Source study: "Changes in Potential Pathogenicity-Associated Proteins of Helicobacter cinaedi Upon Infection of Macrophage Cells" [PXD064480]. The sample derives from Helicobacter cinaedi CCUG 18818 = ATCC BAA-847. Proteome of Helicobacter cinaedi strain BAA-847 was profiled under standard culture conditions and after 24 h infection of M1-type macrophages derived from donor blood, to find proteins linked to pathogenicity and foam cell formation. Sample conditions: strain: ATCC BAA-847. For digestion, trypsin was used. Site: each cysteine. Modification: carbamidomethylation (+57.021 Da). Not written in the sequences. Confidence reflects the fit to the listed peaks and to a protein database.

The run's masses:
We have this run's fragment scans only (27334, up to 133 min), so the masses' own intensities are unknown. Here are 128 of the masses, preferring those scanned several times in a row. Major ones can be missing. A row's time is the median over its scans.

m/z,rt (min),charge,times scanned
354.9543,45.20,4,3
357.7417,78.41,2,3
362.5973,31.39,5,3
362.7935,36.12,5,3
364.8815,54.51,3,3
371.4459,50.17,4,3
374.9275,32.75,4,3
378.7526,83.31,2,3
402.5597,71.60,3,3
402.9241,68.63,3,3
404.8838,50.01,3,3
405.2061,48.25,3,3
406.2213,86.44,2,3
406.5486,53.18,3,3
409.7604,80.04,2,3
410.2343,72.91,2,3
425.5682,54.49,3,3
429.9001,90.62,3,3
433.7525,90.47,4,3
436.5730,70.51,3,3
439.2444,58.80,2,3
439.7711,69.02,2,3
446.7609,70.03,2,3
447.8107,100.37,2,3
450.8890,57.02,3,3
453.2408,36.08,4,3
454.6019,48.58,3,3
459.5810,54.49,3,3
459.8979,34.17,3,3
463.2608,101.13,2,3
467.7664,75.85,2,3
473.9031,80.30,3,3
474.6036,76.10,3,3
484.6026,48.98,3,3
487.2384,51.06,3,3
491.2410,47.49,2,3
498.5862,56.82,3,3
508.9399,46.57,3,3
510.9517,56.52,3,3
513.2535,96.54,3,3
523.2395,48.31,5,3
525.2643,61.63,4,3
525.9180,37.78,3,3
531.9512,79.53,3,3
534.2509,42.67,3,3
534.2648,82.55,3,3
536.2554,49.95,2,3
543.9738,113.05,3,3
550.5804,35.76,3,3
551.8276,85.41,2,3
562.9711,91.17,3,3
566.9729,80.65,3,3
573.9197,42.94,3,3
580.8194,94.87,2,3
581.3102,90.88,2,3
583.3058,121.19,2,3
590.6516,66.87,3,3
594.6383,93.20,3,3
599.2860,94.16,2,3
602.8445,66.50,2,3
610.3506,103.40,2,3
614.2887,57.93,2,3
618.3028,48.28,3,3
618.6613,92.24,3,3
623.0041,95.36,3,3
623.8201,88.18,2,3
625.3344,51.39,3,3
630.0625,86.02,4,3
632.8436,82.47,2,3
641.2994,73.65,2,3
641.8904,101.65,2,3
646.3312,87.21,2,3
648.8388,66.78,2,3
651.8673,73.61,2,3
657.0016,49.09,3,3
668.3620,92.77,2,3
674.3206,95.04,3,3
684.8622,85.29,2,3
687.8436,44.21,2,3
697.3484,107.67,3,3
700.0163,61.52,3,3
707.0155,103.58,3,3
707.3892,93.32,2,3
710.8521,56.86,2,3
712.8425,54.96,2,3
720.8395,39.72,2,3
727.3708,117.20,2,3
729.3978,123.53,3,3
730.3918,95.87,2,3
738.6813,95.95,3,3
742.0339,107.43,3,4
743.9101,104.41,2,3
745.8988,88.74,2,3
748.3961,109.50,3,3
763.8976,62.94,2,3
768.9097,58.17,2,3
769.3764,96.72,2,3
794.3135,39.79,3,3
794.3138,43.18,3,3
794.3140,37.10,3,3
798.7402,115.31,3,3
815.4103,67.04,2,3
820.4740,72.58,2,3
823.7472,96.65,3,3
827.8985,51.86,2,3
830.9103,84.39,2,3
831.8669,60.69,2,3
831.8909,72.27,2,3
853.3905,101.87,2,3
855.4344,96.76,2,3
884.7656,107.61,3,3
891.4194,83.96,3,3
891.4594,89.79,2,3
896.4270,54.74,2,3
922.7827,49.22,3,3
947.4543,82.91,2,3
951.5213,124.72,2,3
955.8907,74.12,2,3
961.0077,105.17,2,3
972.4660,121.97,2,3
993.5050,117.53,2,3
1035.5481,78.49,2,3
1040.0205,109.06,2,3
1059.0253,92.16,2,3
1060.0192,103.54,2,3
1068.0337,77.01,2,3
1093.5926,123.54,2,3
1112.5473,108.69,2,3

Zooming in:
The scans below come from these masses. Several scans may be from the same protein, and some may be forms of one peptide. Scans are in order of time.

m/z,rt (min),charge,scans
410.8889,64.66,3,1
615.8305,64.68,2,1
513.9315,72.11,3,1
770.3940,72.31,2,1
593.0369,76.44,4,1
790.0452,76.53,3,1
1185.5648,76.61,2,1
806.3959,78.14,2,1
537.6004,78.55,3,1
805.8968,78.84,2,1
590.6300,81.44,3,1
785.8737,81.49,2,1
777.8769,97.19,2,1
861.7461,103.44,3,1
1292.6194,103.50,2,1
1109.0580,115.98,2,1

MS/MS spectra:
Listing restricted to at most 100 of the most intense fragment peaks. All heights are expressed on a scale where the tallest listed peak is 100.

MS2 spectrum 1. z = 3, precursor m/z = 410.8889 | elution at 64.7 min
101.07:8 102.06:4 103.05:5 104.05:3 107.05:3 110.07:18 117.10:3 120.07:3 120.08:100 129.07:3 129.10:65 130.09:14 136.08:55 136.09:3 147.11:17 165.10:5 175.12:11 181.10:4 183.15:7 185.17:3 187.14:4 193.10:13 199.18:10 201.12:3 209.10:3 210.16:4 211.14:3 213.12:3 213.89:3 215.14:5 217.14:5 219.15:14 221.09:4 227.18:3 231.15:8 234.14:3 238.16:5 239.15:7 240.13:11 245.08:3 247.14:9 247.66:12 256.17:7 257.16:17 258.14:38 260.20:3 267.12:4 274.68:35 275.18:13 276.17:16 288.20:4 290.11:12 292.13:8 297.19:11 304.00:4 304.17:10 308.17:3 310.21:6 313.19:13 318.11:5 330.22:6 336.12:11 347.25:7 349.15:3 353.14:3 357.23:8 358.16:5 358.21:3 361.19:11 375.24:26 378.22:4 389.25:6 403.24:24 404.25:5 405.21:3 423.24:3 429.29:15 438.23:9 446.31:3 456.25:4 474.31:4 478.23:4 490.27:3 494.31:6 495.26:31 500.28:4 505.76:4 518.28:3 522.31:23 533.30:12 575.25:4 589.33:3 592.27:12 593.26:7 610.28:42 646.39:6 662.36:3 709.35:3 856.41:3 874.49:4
Putative peptide: FKVFVDGYQK
Estimated confidence: secure, 99%
Lower-ranked matches: none
Source protein: 2,3,4,5-tetrahydropyridine-2,6-dicarboxylate N-succinyltransferase (dapD, A0AAI8MPJ1)
Ions assigned: 101.07 Imm-Q, 120.08 Imm-F, 129.10 y1-H2O, 130.09 y1-NH3, 136.08 Imm-Y, 147.11 y1, 193.10 int GY-CO, 219.15 int VF-CO, 221.09 int GY, 247.14 int VF, 257.16 y2-H2O, 258.14 y2-NH3, 276.17 b2, 292.13 int YQ, 336.12 int DGY, 347.25 a3, 349.15 int GYQ, 357.23 b3-H2O, 358.21 b3-NH3, 375.24 b3, 405.21 prec-NH3^3, 438.23 y3, 474.31 int KVFV, 478.23 y4-NH3, 494.31 a4, 495.26 y4, 522.31 b4, 592.27 y5-H2O, 593.26 y5-NH3, 610.28 y5, 709.35 y6, 856.41 y7

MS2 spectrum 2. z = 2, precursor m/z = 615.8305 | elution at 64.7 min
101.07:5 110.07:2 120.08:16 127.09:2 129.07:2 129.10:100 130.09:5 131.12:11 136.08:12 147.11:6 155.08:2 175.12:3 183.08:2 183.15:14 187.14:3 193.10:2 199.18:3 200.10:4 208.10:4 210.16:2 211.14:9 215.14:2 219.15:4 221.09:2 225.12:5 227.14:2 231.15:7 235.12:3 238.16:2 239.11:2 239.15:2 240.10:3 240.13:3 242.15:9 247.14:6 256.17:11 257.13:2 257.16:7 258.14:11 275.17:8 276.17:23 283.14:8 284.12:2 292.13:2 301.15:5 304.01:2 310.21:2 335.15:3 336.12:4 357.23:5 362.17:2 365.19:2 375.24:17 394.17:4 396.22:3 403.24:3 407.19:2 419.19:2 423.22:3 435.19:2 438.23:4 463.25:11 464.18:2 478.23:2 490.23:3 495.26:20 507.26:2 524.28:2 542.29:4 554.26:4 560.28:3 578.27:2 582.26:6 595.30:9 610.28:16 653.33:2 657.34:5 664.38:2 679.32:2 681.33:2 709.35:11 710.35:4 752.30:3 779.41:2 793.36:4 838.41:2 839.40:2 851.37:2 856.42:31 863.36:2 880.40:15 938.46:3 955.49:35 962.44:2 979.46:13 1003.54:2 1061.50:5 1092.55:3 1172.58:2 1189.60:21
The same neutral mass as scan 1, at another charge and at about the same time. Shared peaks include that scan's b2, b3, y1, y3, y4, y5, y6 and y7.
Putative peptide: FKVFVDGYQK
Estimated confidence: secure, 99%
Lower-ranked matches: none
Source protein: 2,3,4,5-tetrahydropyridine-2,6-dicarboxylate N-succinyltransferase (dapD, A0AAI8MPJ1)
Ions assigned: 101.07 Imm-Q, 120.08 Imm-F, 129.10 y1-H2O, 130.09 y1-NH3, 136.08 Imm-Y, 147.11 y1, 257.16 y2-H2O, 258.14 y2-NH3, 275.17 y2, 276.17 b2, 336.12 int DGY, 357.23 b3-H2O, 362.17 int FVD, 375.24 b3, 419.19 int FVDG, 435.19 int VDGY, 438.23 y3, 464.18 int DGYQ, 478.23 y4-NH3, 495.26 y4, 542.29 y9^2, 610.28 y5, 709.35 y6, 838.41 y7-H2O, 839.40 y7-NH3, 856.42 y7, 955.49 y8

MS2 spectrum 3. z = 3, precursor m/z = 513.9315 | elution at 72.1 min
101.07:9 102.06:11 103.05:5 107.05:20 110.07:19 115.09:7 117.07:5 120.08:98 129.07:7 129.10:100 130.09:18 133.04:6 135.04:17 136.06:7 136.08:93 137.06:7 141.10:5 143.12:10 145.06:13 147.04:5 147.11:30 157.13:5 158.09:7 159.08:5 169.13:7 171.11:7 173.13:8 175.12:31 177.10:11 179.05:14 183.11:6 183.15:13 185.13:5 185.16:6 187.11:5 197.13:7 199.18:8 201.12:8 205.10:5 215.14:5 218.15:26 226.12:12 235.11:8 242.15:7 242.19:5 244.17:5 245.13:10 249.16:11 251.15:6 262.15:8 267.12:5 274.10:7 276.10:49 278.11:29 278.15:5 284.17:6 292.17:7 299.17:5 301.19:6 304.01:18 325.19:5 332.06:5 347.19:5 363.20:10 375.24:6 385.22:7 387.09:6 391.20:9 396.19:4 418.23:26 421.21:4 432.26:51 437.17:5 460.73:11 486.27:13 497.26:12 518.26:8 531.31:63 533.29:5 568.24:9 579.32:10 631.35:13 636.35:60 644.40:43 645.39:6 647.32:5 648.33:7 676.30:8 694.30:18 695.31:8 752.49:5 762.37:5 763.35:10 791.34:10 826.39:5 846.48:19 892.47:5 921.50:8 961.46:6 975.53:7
Putative peptide: SGEYKEPLGFGISR
Estimated confidence: secure, 99%
Lower-ranked matches: none
Source protein: 2,3,4,5-tetrahydropyridine-2,6-dicarboxylate N-succinyltransferase (dapD, A0AAI8MPJ1)
Ions assigned: 102.06 Imm-E, 117.07 a2, 120.08 Imm-F, 136.08 Imm-Y, 145.06 b2, 158.09 y1-NH3, 175.12 y1, 245.13 y2-NH3, 262.15 y2, 274.10 b3, 375.24 y3, 396.19 b7^2, 421.21 int EYK, 432.26 y4, 437.17 b4, 518.26 int YKEP, 579.32 y5, 636.35 y6, 676.30 b6-H2O, 694.30 b6, 791.34 b7, 846.48 y8, 961.46 b9, 975.53 y9

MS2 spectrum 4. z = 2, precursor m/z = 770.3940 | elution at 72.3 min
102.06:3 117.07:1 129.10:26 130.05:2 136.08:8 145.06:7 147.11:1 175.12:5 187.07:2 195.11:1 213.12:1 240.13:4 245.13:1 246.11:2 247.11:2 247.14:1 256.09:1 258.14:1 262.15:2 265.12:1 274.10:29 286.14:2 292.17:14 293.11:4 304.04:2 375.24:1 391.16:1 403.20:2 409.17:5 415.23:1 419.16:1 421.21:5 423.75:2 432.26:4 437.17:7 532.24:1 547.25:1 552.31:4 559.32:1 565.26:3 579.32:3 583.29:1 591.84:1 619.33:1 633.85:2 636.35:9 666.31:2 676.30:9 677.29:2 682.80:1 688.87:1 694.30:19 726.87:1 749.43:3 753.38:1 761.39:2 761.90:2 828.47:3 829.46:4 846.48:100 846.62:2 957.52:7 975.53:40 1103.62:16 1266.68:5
Same neutral mass as scan 3, in a different charge state and at about the same time. Recurring here: scan 3's y1, y2, y3, y4, y5, y6, y8 and y9.
Putative peptide: SGEYKEPLGFGISR
Estimated confidence: secure, 99%
Lower-ranked matches: none
Source protein: 2,3,4,5-tetrahydropyridine-2,6-dicarboxylate N-succinyltransferase (dapD, A0AAI8MPJ1)
Ions assigned: 102.06 Imm-E, 117.07 a2, 136.08 Imm-Y, 145.06 b2, 175.12 y1, 187.07 int GE, 240.13 int KE-H2O, 245.13 y2-NH3, 246.11 a3, 256.09 b3-H2O, 258.14 int KE, 262.15 y2, 265.12 int EY-CO, 274.10 b3, 292.17 int YK, 293.11 int EY, 375.24 y3, 403.20 int EYK-H2O, 409.17 a4, 415.23 y4-NH3, 419.16 b4-H2O, 421.21 int EYK, 423.75 y8^2, 432.26 y4, 437.17 b4, 547.25 b5-H2O, 552.31 y10^2, 565.26 b5, 579.32 y5, 619.33 y6-NH3, 633.85 y11^2, 636.35 y6, 666.31 a6, 676.30 b6-H2O, 694.30 b6, 726.87 y13^2, 749.43 y7, 761.39 prec-H2O^2, 828.47 y8-H2O, 829.46 y8-NH3, 846.48 y8, 957.52 y9-H2O, 975.53 y9, 1103.62 y10, 1266.68 y11

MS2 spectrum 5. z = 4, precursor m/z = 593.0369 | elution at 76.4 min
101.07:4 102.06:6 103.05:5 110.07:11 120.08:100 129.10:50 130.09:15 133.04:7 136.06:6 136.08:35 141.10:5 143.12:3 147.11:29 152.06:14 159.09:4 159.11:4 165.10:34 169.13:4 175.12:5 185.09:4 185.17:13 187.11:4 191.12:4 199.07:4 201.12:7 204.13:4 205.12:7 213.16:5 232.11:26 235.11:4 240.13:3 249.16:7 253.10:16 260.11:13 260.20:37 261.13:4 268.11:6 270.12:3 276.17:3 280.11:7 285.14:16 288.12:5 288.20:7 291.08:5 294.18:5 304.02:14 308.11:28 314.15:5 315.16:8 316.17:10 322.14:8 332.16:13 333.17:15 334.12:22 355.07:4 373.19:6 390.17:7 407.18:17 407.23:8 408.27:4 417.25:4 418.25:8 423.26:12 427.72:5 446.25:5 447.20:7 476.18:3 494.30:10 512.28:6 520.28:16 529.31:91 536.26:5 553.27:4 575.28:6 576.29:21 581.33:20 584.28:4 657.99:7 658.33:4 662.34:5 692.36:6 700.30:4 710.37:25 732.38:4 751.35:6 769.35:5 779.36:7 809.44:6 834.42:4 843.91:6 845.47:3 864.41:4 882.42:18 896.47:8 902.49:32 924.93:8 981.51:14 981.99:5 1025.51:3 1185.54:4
Putative peptide: FCVIYKDEKCESVESAYLK picked at isotope +1
Estimated confidence: secure, 99%
Lower-ranked matches: none
Source protein: 2,3,4,5-tetrahydropyridine-2,6-dicarboxylate N-succinyltransferase (dapD, A0AAI8MPJ1)
Ions assigned: 102.06 Imm-E, 120.08 Imm-F, 129.10 y1-H2O, 130.09 y1-NH3, 133.04 Imm-C(cam), 136.08 Imm-Y, 147.11 y1, 260.20 y2, 280.11 a2, 288.12 int ESA, 308.11 b2, 322.14 int SAY, 407.18 b3, 423.26 y3, 494.30 y4, 520.28 int IYKD, 581.33 y5, 584.28 y10-H2O^2, 692.36 y6-H2O, 710.37 y6, 779.36 y13^2, 809.44 y7, 896.47 y8, 924.93 y15^2, 1025.51 y9, 1185.54 y10

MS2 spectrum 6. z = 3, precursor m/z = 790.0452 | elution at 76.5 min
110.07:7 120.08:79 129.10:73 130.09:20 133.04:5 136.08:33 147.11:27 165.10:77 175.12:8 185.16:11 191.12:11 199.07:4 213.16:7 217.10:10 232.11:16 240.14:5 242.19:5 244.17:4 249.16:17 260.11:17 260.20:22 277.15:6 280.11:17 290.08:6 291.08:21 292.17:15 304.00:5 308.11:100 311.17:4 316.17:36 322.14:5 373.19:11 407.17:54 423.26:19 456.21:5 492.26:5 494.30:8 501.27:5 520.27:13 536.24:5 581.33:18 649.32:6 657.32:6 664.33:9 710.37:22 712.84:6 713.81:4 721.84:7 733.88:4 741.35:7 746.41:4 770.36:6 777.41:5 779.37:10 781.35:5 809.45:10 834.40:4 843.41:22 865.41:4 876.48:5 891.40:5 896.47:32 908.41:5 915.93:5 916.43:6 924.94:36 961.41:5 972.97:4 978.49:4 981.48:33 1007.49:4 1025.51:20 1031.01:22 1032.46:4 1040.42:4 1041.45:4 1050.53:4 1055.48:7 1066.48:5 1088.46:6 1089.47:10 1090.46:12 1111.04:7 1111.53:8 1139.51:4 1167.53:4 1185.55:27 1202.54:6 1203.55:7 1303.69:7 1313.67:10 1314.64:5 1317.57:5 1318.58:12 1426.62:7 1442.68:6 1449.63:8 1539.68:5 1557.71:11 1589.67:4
Putative peptide: FCVIYKDEKCESVESAYLK
Estimated confidence: secure, 99%
Lower-ranked matches: none
Source protein: 2,3,4,5-tetrahydropyridine-2,6-dicarboxylate N-succinyltransferase (dapD, A0AAI8MPJ1)
Ions assigned: 120.08 Imm-F, 129.10 y1-H2O, 130.09 y1-NH3, 133.04 Imm-C(cam), 136.08 Imm-Y, 147.11 y1, 185.16 int VI-CO, 213.16 int VI, 232.11 int CV-CO, 242.19 y2-H2O, 249.16 int IY-CO, 260.11 int CV, 260.20 y2, 277.15 int IY, 280.11 a2, 290.08 int CE, 292.17 int YK, 308.11 b2, 322.14 int SAY, 373.19 int CVI, 407.17 b3, 423.26 y3, 494.30 y4, 501.27 int KDEK, 581.33 y5, 657.32 y11^2, 710.37 y6, 712.84 y12-H2O^2, 721.84 y12^2, 770.36 y13-H2O^2, 809.45 y7, 834.40 y14-H2O^2, 843.41 y14^2, 896.47 y8, 915.93 y15-H2O^2, 916.43 y15-NH3^2, 924.94 y15^2, 972.97 y16-NH3^2, 981.48 y16^2, 1025.51 y9, 1031.01 y17^2, 1055.48 b8, 1167.53 y10-H2O, 1185.55 y10, 1442.68 y12, 1557.71 y13

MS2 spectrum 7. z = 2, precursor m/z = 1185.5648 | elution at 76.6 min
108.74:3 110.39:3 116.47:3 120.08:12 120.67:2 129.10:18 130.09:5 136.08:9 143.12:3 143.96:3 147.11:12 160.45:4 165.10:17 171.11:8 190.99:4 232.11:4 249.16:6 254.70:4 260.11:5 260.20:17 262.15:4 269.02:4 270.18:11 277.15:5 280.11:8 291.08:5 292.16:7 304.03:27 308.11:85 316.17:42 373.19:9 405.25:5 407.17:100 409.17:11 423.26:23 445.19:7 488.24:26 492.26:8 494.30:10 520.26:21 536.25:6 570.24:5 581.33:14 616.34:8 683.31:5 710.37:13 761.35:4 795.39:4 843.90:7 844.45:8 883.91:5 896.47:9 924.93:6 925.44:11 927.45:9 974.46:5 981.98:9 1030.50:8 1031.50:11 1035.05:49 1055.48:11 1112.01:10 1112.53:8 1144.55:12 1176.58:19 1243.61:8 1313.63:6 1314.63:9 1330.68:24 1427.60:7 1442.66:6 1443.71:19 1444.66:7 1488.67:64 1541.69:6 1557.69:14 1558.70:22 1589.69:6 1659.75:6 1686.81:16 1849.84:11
Putative peptide: FCVIYKDEKCESVESAYLK picked at isotope +2
Estimated confidence: secure, 99%
Lower-ranked matches: none
Source protein: 2,3,4,5-tetrahydropyridine-2,6-dicarboxylate N-succinyltransferase (dapD, A0AAI8MPJ1)
Ions assigned: 120.08 Imm-F, 129.10 y1-H2O, 130.09 y1-NH3, 136.08 Imm-Y, 147.11 y1, 260.20 y2, 280.11 a2, 308.11 b2, 407.17 b3, 423.26 y3, 445.19 int ESVE, 492.26 a4, 494.30 y4, 520.26 b4, 536.25 int CVIY, 581.33 y5, 683.31 b5, 710.37 y6, 896.47 y8, 924.93 y15^2, 925.44 y15^2+i, 1055.48 b8, 1313.63 y11, 1314.63 y11+i, 1442.66 y12, 1541.69 b12-H2O, 1557.69 y13, 1558.70 y13+i

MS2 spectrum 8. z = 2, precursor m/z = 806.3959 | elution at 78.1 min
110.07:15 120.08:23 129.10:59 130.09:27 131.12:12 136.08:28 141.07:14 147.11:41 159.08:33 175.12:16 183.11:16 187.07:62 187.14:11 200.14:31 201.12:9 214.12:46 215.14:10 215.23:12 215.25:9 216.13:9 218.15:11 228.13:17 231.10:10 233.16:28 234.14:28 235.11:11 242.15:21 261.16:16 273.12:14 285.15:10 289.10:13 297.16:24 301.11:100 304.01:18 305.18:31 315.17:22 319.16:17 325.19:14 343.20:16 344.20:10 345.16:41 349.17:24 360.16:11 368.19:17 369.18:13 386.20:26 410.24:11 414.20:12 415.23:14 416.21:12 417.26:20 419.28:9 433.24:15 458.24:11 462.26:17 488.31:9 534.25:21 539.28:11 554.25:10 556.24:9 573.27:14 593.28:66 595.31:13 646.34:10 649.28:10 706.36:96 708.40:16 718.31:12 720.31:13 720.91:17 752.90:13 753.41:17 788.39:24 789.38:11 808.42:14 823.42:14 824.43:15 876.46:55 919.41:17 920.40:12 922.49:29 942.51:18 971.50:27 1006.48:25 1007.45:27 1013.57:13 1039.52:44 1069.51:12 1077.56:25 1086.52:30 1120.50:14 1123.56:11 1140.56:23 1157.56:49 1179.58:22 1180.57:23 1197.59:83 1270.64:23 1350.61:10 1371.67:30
Putative peptide: GENLGTYAVLCQSAK picked at isotope +1
Estimated confidence: secure, 99%
Lower-ranked matches: none
Source protein: 2,3,4,5-tetrahydropyridine-2,6-dicarboxylate N-succinyltransferase (dapD, A0AAI8MPJ1)
Ions assigned: 129.10 y1-H2O, 130.09 y1-NH3, 136.08 Imm-Y, 147.11 y1, 159.08 a2, 187.07 b2, 200.14 y2-H2O, 201.12 y2-NH3, 218.15 y2, 273.12 a3, 285.15 int NLG, 301.11 b3, 305.18 y3, 386.20 a4, 414.20 b4, 415.23 y4-H2O, 416.21 y4-NH3, 433.24 y4, 593.28 y5, 706.36 y6, 718.31 b7-NH3, 788.39 y7-NH3, 876.46 y8, 1039.52 y9, 1140.56 y10, 1179.58 y11-H2O, 1180.57 y11-NH3, 1197.59 y11

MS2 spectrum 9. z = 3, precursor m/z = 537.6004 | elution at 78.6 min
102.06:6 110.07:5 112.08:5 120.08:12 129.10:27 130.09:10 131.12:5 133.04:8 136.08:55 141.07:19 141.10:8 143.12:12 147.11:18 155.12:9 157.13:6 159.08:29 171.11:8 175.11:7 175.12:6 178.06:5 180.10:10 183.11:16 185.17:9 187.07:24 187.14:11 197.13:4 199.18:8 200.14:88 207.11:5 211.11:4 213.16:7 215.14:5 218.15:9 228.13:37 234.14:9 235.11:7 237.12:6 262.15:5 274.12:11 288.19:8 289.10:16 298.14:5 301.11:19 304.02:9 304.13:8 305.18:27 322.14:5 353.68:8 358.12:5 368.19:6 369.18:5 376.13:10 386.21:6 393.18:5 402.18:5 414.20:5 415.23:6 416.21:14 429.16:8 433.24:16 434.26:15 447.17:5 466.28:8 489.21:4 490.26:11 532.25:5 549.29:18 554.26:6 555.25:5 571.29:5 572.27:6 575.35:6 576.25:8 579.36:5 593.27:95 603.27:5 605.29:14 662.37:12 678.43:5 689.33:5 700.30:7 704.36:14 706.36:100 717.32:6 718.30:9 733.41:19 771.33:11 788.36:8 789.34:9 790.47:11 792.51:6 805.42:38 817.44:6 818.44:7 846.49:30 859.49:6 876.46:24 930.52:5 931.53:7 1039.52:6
Putative peptide: GENLGTYAVLCQSAK
Estimated confidence: secure, 99%
Lower-ranked matches: none
Source protein: 2,3,4,5-tetrahydropyridine-2,6-dicarboxylate N-succinyltransferase (dapD, A0AAI8MPJ1)
Ions assigned: 102.06 Imm-E, 129.10 y1-H2O, 130.09 y1-NH3, 133.04 Imm-C(cam), 136.08 Imm-Y, 143.12 int LG-CO, 147.11 y1, 159.08 a2, 171.11 int LG, 185.17 int VL-CO, 187.07 b2, 200.14 y2-H2O, 207.11 int YA-CO, 213.16 int VL, 218.15 y2, 228.13 int NL, 235.11 int YA, 274.12 int LC, 289.10 int CQ, 301.11 b3, 304.13 int GTY-H2O, 305.18 y3, 322.14 int GTY, 353.68 y6^2, 358.12 int CQS-H2O, 376.13 int CQS, 386.21 a4, 393.18 int GTYA, 402.18 int LCQ, 414.20 b4, 415.23 y4-H2O, 416.21 y4-NH3, 433.24 y4, 447.17 int CQSA, 489.21 int LCQS, 554.26 b6-H2O, 555.25 b6-NH3, 572.27 b6, 576.25 y5-NH3, 593.27 y5, 689.33 y6-NH3, 704.36 y13-NH3^2, 706.36 y6, 717.32 b7-H2O, 718.30 b7-NH3, 788.36 b8-H2O, 789.34 b8-NH3, 805.42 y7, 876.46 y8, 1039.52 y9
Likely also present: KISHIVLIVDESVR, charge 3, m/z 536.66; its peaks: 175.12 y1, 490.26 y4, 579.36 b5, 605.29 y5, 678.43 b6, 817.44 y7, 930.52 y8

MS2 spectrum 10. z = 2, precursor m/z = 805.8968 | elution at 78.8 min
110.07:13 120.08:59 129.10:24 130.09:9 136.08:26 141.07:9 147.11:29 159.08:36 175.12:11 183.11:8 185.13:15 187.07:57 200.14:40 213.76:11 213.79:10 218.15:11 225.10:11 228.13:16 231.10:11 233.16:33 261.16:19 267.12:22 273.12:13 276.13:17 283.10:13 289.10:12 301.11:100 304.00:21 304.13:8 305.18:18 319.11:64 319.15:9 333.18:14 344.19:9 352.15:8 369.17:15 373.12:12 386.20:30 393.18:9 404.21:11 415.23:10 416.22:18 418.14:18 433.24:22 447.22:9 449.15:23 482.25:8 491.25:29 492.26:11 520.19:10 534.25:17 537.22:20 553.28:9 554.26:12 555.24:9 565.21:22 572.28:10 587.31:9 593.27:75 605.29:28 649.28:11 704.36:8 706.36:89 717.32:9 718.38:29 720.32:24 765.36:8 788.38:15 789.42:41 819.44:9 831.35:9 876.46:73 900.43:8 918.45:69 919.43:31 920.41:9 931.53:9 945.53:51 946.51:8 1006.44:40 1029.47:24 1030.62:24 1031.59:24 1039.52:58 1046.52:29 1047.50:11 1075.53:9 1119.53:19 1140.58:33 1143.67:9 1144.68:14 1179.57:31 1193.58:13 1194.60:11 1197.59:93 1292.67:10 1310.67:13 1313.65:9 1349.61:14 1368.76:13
The same neutral mass as scan 9, at another charge and at about the same time. Shared peaks include that scan's y1, y2, y3, y4, y5, y6, y8 and y9.
Putative peptide: GENLGTYAVLCQSAK
Estimated confidence: secure, 99%
Lower-ranked matches: none
Source protein: 2,3,4,5-tetrahydropyridine-2,6-dicarboxylate N-succinyltransferase (dapD, A0AAI8MPJ1)
Ions assigned: 129.10 y1-H2O, 130.09 y1-NH3, 136.08 Imm-Y, 147.11 y1, 159.08 a2, 187.07 b2, 200.14 y2-H2O, 218.15 y2, 273.12 a3, 283.10 b3-H2O, 301.11 b3, 305.18 y3, 386.20 int NLGT, 393.18 int GTYA, 415.23 y4-H2O, 416.22 y4-NH3, 433.24 y4, 554.26 b6-H2O, 555.24 b6-NH3, 593.27 y5, 706.36 y6, 717.32 b7-H2O, 876.46 y8, 1039.52 y9, 1140.58 y10, 1179.57 y11-H2O, 1197.59 y11, 1292.67 y12-H2O, 1310.67 y12

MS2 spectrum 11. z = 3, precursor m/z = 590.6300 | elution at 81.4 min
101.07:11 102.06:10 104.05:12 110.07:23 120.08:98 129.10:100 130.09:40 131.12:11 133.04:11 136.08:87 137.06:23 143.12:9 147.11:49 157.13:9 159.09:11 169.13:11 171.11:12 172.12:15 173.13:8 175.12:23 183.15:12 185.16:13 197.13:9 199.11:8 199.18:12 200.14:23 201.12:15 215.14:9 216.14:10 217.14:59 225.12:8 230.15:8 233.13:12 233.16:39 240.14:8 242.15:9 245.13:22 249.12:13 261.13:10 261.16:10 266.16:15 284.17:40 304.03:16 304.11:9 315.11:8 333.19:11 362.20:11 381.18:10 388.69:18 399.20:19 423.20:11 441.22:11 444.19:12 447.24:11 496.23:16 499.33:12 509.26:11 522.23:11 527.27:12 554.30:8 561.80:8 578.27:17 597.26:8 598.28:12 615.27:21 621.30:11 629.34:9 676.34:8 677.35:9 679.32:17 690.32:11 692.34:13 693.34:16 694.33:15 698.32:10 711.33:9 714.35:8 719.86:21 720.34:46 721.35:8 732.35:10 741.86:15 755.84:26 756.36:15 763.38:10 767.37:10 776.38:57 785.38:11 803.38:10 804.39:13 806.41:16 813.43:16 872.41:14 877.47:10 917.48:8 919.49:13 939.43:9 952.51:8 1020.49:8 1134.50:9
Putative peptide: SKAVLCATYPTMNWK
Estimated confidence: secure, 99%
Lower-ranked matches: none
Source protein: 2,3,4,5-tetrahydropyridine-2,6-dicarboxylate N-succinyltransferase (dapD, A0AAI8MPJ1)
Ions assigned: 104.05 Imm-M, 129.10 y1-H2O, 130.09 y1-NH3, 133.04 Imm-C(cam), 136.08 Imm-Y, 147.11 y1, 159.09 Imm-W, 199.11 b2-NH3, 216.14 b2, 333.19 y2, 388.69 y6^2, 444.19 int PTMN, 447.24 y3, 499.33 b5, 578.27 y4, 679.32 y5, 776.38 y6, 803.38 b14-H2O^2, 813.43 b8-H2O, 939.43 y7

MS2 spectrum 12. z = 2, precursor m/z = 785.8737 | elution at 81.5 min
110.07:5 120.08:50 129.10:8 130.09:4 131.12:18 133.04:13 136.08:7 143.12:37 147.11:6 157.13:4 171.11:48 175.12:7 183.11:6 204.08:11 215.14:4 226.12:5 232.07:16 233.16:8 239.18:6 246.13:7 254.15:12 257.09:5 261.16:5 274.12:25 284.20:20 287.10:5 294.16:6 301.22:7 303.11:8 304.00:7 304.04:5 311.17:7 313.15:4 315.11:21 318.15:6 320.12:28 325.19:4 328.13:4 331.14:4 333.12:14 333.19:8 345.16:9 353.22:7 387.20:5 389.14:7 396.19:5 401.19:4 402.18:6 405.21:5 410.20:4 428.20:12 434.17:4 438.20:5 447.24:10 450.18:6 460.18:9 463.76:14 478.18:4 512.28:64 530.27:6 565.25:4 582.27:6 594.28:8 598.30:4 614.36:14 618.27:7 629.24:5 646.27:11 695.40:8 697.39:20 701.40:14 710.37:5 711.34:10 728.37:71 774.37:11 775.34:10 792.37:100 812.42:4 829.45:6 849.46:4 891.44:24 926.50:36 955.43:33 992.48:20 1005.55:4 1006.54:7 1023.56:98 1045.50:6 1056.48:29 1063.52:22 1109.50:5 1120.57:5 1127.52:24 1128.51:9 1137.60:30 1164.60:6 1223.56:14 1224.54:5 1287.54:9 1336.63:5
Relative to scan 11, this peptide measures about 199.14 Da lighter. Shared peaks include that scan's y1, y2 and y3.
Putative peptide: AVLCATYPTM(+15.99)NWK
Estimated confidence: secure, 99%
Lower-ranked matches: none
Source protein: 2,3,4,5-tetrahydropyridine-2,6-dicarboxylate N-succinyltransferase (dapD, A0AAI8MPJ1)
Ions assigned: 129.10 y1-H2O, 130.09 y1-NH3, 133.04 Imm-C(cam), 136.08 Imm-Y, 143.12 a2, 147.11 y1, 171.11 b2, 284.20 b3, 315.11 int CAT-H2O, 333.12 int CAT, 333.19 y2, 345.16 int LCA, 447.24 y3, 530.27 y4-CH4SO, 594.28 y4, 598.30 b6-H2O, 646.27 int PTM(+15.99)NW, 728.37 y6-CH4SO, 774.37 y6-H2O, 775.34 y6-NH3, 792.37 y6, 891.44 y7-CH4SO, 955.43 y7, 992.48 y8-CH4SO, 1056.48 y8, 1063.52 y9-CH4SO, 1109.50 y9-H2O, 1127.52 y9, 1223.56 y10-CH4SO, 1287.54 y10, 1336.63 y11-CH4SO

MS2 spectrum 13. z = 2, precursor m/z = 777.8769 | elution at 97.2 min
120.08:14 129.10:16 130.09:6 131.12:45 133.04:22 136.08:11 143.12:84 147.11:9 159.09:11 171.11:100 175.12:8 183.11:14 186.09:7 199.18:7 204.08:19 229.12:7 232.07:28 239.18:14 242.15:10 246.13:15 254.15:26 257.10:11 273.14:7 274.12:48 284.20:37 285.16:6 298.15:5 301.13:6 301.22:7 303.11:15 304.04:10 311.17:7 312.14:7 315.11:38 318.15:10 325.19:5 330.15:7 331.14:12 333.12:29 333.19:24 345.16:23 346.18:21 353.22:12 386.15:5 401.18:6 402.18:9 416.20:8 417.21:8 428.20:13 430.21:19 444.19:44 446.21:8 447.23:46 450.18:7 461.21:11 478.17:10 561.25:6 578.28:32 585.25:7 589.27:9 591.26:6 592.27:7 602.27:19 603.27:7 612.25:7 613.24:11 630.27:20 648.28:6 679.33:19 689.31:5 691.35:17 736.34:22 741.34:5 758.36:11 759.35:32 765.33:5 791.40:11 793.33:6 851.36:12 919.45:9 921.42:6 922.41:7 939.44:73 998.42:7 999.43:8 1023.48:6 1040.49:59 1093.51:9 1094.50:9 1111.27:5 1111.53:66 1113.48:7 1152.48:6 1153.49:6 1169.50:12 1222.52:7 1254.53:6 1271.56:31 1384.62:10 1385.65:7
Compared with scan 12, this peptide measures about 15.99 Da lighter. Recurring here: scan 12's b2, b3, y1, y2 and y3. Moved by the same mass: that scan's y4 to 578.28, y7 to 939.44, y8 to 1040.49, y9 to 1111.53, y10 to 1271.56.
Putative peptide: AVLCATYPTMNWK
Estimated confidence: secure, 99%
Lower-ranked matches: none
Source protein: 2,3,4,5-tetrahydropyridine-2,6-dicarboxylate N-succinyltransferase (dapD, A0AAI8MPJ1)
Ions assigned: 129.10 y1-H2O, 130.09 y1-NH3, 133.04 Imm-C(cam), 136.08 Imm-Y, 143.12 a2, 147.11 y1, 159.09 Imm-W, 171.11 b2, 204.08 int CA-CO, 232.07 int CA, 246.13 int LC-CO, 273.14 int NW-CO, 274.12 int LC, 284.20 b3, 301.13 int NW, 312.14 int PTM-H2O, 315.11 int CAT-H2O, 330.15 int PTM, 333.12 int CAT, 333.19 y2, 345.16 int LCA, 430.21 y3-NH3, 446.21 int LCAT, 447.23 y3, 461.21 y7-H2O^2, 561.25 y4-NH3, 578.28 y4, 630.27 int PTMNW, 679.33 y5, 758.36 y6-H2O, 759.35 y6-NH3, 921.42 y7-H2O, 922.41 y7-NH3, 939.44 y7, 1040.49 y8, 1093.51 y9-H2O, 1094.50 y9-NH3, 1111.53 y9, 1254.53 y10-NH3, 1271.56 y10, 1384.62 y11
Likely also present: DYKGQVVELQGNFDFQDGNR, charge 3, m/z 777.03; its peaks: 175.12 y1, 346.18 y3, 589.27 y5, 592.27 b5, 691.35 b6, 736.34 y6, 851.36 y7, 919.45 b8, 1169.50 y10

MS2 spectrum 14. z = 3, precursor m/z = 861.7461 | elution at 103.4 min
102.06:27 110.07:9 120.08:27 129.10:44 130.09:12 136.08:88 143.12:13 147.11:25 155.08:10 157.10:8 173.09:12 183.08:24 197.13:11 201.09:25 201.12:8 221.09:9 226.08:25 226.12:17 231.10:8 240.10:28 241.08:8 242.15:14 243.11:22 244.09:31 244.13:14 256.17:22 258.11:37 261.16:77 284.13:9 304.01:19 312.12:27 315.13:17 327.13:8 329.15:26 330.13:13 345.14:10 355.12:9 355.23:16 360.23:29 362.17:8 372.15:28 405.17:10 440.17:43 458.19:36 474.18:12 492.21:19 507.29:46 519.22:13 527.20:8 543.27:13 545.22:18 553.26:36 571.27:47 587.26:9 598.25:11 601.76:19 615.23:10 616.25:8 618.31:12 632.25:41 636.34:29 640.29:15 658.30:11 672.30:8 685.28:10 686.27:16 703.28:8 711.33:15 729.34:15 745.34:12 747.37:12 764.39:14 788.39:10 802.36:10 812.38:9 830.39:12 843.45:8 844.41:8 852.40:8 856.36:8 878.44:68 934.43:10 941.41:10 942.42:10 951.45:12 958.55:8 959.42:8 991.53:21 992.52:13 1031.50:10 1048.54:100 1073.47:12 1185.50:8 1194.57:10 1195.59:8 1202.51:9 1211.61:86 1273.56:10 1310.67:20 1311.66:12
Putative peptide: EAEQISATENEAVYGINQEFVNK
Estimated confidence: secure, 99%
Lower-ranked matches: none
Source protein: 2,3,4,5-tetrahydropyridine-2,6-dicarboxylate N-succinyltransferase (dapD, A0AAI8MPJ1)
Ions assigned: 102.06 a1, 120.08 Imm-F, 129.10 y1-H2O, 130.09 y1-NH3, 136.08 Imm-Y, 147.11 y1, 173.09 a2, 183.08 b2-H2O, 201.09 b2, 201.12 int IS, 221.09 int YG, 226.08 int EN-H2O, 231.10 int TE, 240.10 int EQ-H2O, 242.15 int QI, 243.11 int NQ, 244.09 int EN, 244.13 y2-NH3, 258.11 int EQ, 261.16 y2, 312.12 b3-H2O, 315.13 int NEA, 327.13 int TEN-H2O, 329.15 int AEQ, 330.13 b3, 345.14 int TEN, 360.23 y3, 372.15 int NQE, 405.17 int QEF, 440.17 b4-H2O, 458.19 b4, 474.18 int TENE, 507.29 y4, 519.22 int NQEF, 553.26 b5-H2O, 571.27 b5, 636.34 y5, 640.29 b6-H2O, 658.30 b6, 711.33 b7-H2O, 729.34 b7, 747.37 y6-NH3, 764.39 y6, 812.38 b8-H2O, 830.39 b8, 878.44 y7, 941.41 b9-H2O, 942.42 b9-NH3, 959.42 b9, 991.53 y8, 1031.50 y9-NH3, 1048.54 y9, 1073.47 b10, 1185.50 b11-NH3, 1194.57 y10-NH3, 1202.51 b11, 1211.61 y10, 1273.56 b12, 1310.67 y11

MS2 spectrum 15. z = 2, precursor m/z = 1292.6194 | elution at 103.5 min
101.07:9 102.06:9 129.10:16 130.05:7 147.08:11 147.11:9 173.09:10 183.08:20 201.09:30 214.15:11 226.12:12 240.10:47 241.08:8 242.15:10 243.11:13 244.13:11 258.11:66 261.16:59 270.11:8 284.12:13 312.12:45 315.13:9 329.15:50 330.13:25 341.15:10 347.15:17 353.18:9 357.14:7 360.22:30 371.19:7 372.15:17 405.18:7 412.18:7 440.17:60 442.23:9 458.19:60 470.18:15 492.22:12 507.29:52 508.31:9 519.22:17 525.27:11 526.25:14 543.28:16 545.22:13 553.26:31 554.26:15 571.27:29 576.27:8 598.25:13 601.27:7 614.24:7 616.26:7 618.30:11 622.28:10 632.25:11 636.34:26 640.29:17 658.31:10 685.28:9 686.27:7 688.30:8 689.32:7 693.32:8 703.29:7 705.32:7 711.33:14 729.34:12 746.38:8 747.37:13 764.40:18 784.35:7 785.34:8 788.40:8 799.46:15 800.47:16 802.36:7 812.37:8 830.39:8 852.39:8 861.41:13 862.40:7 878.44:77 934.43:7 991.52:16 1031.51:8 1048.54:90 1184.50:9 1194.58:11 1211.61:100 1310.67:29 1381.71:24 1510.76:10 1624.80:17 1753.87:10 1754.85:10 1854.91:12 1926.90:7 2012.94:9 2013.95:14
Putative peptide: EAEQISATENEAVYGINQEFVNK picked at isotope +1
Estimated confidence: secure, 99%
Lower-ranked matches: none
Source protein: 2,3,4,5-tetrahydropyridine-2,6-dicarboxylate N-succinyltransferase (dapD, A0AAI8MPJ1)
Ions assigned: 101.07 Imm-Q, 102.06 a1, 129.10 y1-H2O, 147.11 y1, 173.09 a2, 183.08 b2-H2O, 201.09 b2, 214.15 int QI-CO, 240.10 int EQ-H2O, 242.15 int QI, 243.11 int NQ, 244.13 y2-NH3, 258.11 int EQ, 261.16 y2, 312.12 b3-H2O, 315.13 int NEA, 329.15 int AEQ, 330.13 b3, 353.18 int EQI-H2O, 360.22 y3, 371.19 int EQI, 372.15 int NQE, 405.18 int QEF, 440.17 b4-H2O, 442.23 int AEQI, 458.19 b4, 507.29 y4, 519.22 int NQEF, 543.28 a5, 553.26 b5-H2O, 571.27 b5, 636.34 y5, 640.29 b6-H2O, 658.31 b6, 711.33 b7-H2O, 729.34 b7, 746.38 y6-H2O, 747.37 y6-NH3, 764.40 y6, 812.37 b8-H2O, 830.39 b8, 861.41 y7-NH3, 878.44 y7, 991.52 y8, 1031.51 y9-NH3, 1048.54 y9, 1184.50 b11-H2O, 1194.58 y10-NH3, 1211.61 y10, 1310.67 y11, 1381.71 y12, 1510.76 y13, 1624.80 y14, 2012.94 y18, 2013.95 y18+i

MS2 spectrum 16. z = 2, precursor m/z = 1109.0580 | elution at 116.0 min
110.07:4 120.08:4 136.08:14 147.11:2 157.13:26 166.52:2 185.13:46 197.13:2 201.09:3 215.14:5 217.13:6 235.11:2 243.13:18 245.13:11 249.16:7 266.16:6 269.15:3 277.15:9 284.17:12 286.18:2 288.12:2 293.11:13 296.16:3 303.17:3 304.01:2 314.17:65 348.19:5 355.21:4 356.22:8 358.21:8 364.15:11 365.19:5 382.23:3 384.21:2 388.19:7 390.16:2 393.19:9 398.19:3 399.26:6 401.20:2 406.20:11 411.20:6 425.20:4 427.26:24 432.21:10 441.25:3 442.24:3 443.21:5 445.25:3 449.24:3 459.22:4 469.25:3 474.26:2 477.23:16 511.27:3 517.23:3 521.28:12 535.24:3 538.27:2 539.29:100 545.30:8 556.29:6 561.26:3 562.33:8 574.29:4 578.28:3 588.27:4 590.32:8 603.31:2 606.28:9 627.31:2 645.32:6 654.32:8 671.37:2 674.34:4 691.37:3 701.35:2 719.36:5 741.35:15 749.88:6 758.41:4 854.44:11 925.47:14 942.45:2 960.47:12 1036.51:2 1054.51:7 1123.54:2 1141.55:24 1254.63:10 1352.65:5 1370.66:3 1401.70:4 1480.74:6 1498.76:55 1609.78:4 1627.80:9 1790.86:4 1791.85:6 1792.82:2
Putative peptide: ALELYEPFLSEALSDPSAHK
Estimated confidence: secure, 99%
Lower-ranked matches: none
Source protein: 2,3,4,5-tetrahydropyridine-2,6-dicarboxylate N-succinyltransferase (dapD, A0AAI8MPJ1)
Ions assigned: 110.07 Imm-H, 120.08 Imm-F, 136.08 Imm-Y, 147.11 y1, 157.13 a2, 185.13 b2, 201.09 int EA, 215.14 int LE-CO, 217.13 int PF-CO, 243.13 int LE, 245.13 int PF, 249.16 int LY-CO, 266.16 y2-H2O, 277.15 int LY, 284.17 y2, 286.18 a3, 288.12 int SEA, 293.11 int YE, 296.16 b3-H2O, 314.17 b3, 348.19 int FLS, 355.21 y3, 356.22 int LEL, 358.21 int PFL, 388.19 int ELY-H2O, 390.16 int YEP, 393.19 int PSAH, 399.26 a4, 401.20 int LSEA, 406.20 int ELY, 427.26 b4, 442.24 y4, 445.25 int PFLS, 477.23 int FLSE, 521.28 y5-H2O, 535.24 int ELYE, 539.29 y5, 562.33 a5, 574.29 int PFLSE, 590.32 b5, 645.32 int PFLSEA, 654.32 y6, 691.37 a6, 701.35 y13^2, 719.36 b6, 741.35 y7, 749.88 y14^2, 854.44 y8, 925.47 y9, 1036.51 y10-H2O, 1054.51 y10, 1123.54 y11-H2O, 1141.55 y11, 1254.63 y12, 1401.70 y13, 1480.74 y14-H2O, 1498.76 y14, 1609.78 y15-H2O, 1627.80 y15, 1790.86 y16, 1791.85 y16+i

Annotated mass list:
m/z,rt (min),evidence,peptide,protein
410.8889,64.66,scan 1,FKVFVDGYQK,dapD
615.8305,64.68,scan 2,FKVFVDGYQK,dapD
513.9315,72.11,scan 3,SGEYKEPLGFGISR,dapD
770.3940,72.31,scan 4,SGEYKEPLGFGISR,dapD
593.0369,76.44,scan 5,FCVIYKDEKCESVESAYLK picked at isotope +1,dapD
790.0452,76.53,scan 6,FCVIYKDEKCESVESAYLK,dapD
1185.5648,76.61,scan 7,FCVIYKDEKCESVESAYLK picked at isotope +2,dapD
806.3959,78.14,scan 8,GENLGTYAVLCQSAK picked at isotope +1,dapD
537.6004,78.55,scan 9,GENLGTYAVLCQSAK,dapD
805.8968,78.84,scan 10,GENLGTYAVLCQSAK,dapD
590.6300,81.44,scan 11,SKAVLCATYPTMNWK,dapD
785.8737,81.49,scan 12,AVLCATYPTM(+15.99)NWK,dapD
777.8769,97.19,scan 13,AVLCATYPTMNWK,dapD
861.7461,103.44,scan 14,EAEQISATENEAVYGINQEFVNK,dapD
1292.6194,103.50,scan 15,EAEQISATENEAVYGINQEFVNK picked at isotope +1,dapD
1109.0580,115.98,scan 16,ALELYEPFLSEALSDPSAHK,dapD

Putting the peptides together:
- Scans 1, 2, 3, 4, 5, 6, 7, 8, 9, 10, 11, 12, 13, 14, 15 and 16: 8 peptides of 2,3,4,5-tetrahydropyridine-2,6-dicarboxylate N-succinyltransferase (dapD, A0AAI8MPJ1). These scans cover residues 6-29, 36-108 and 136-154 of its 402 residues.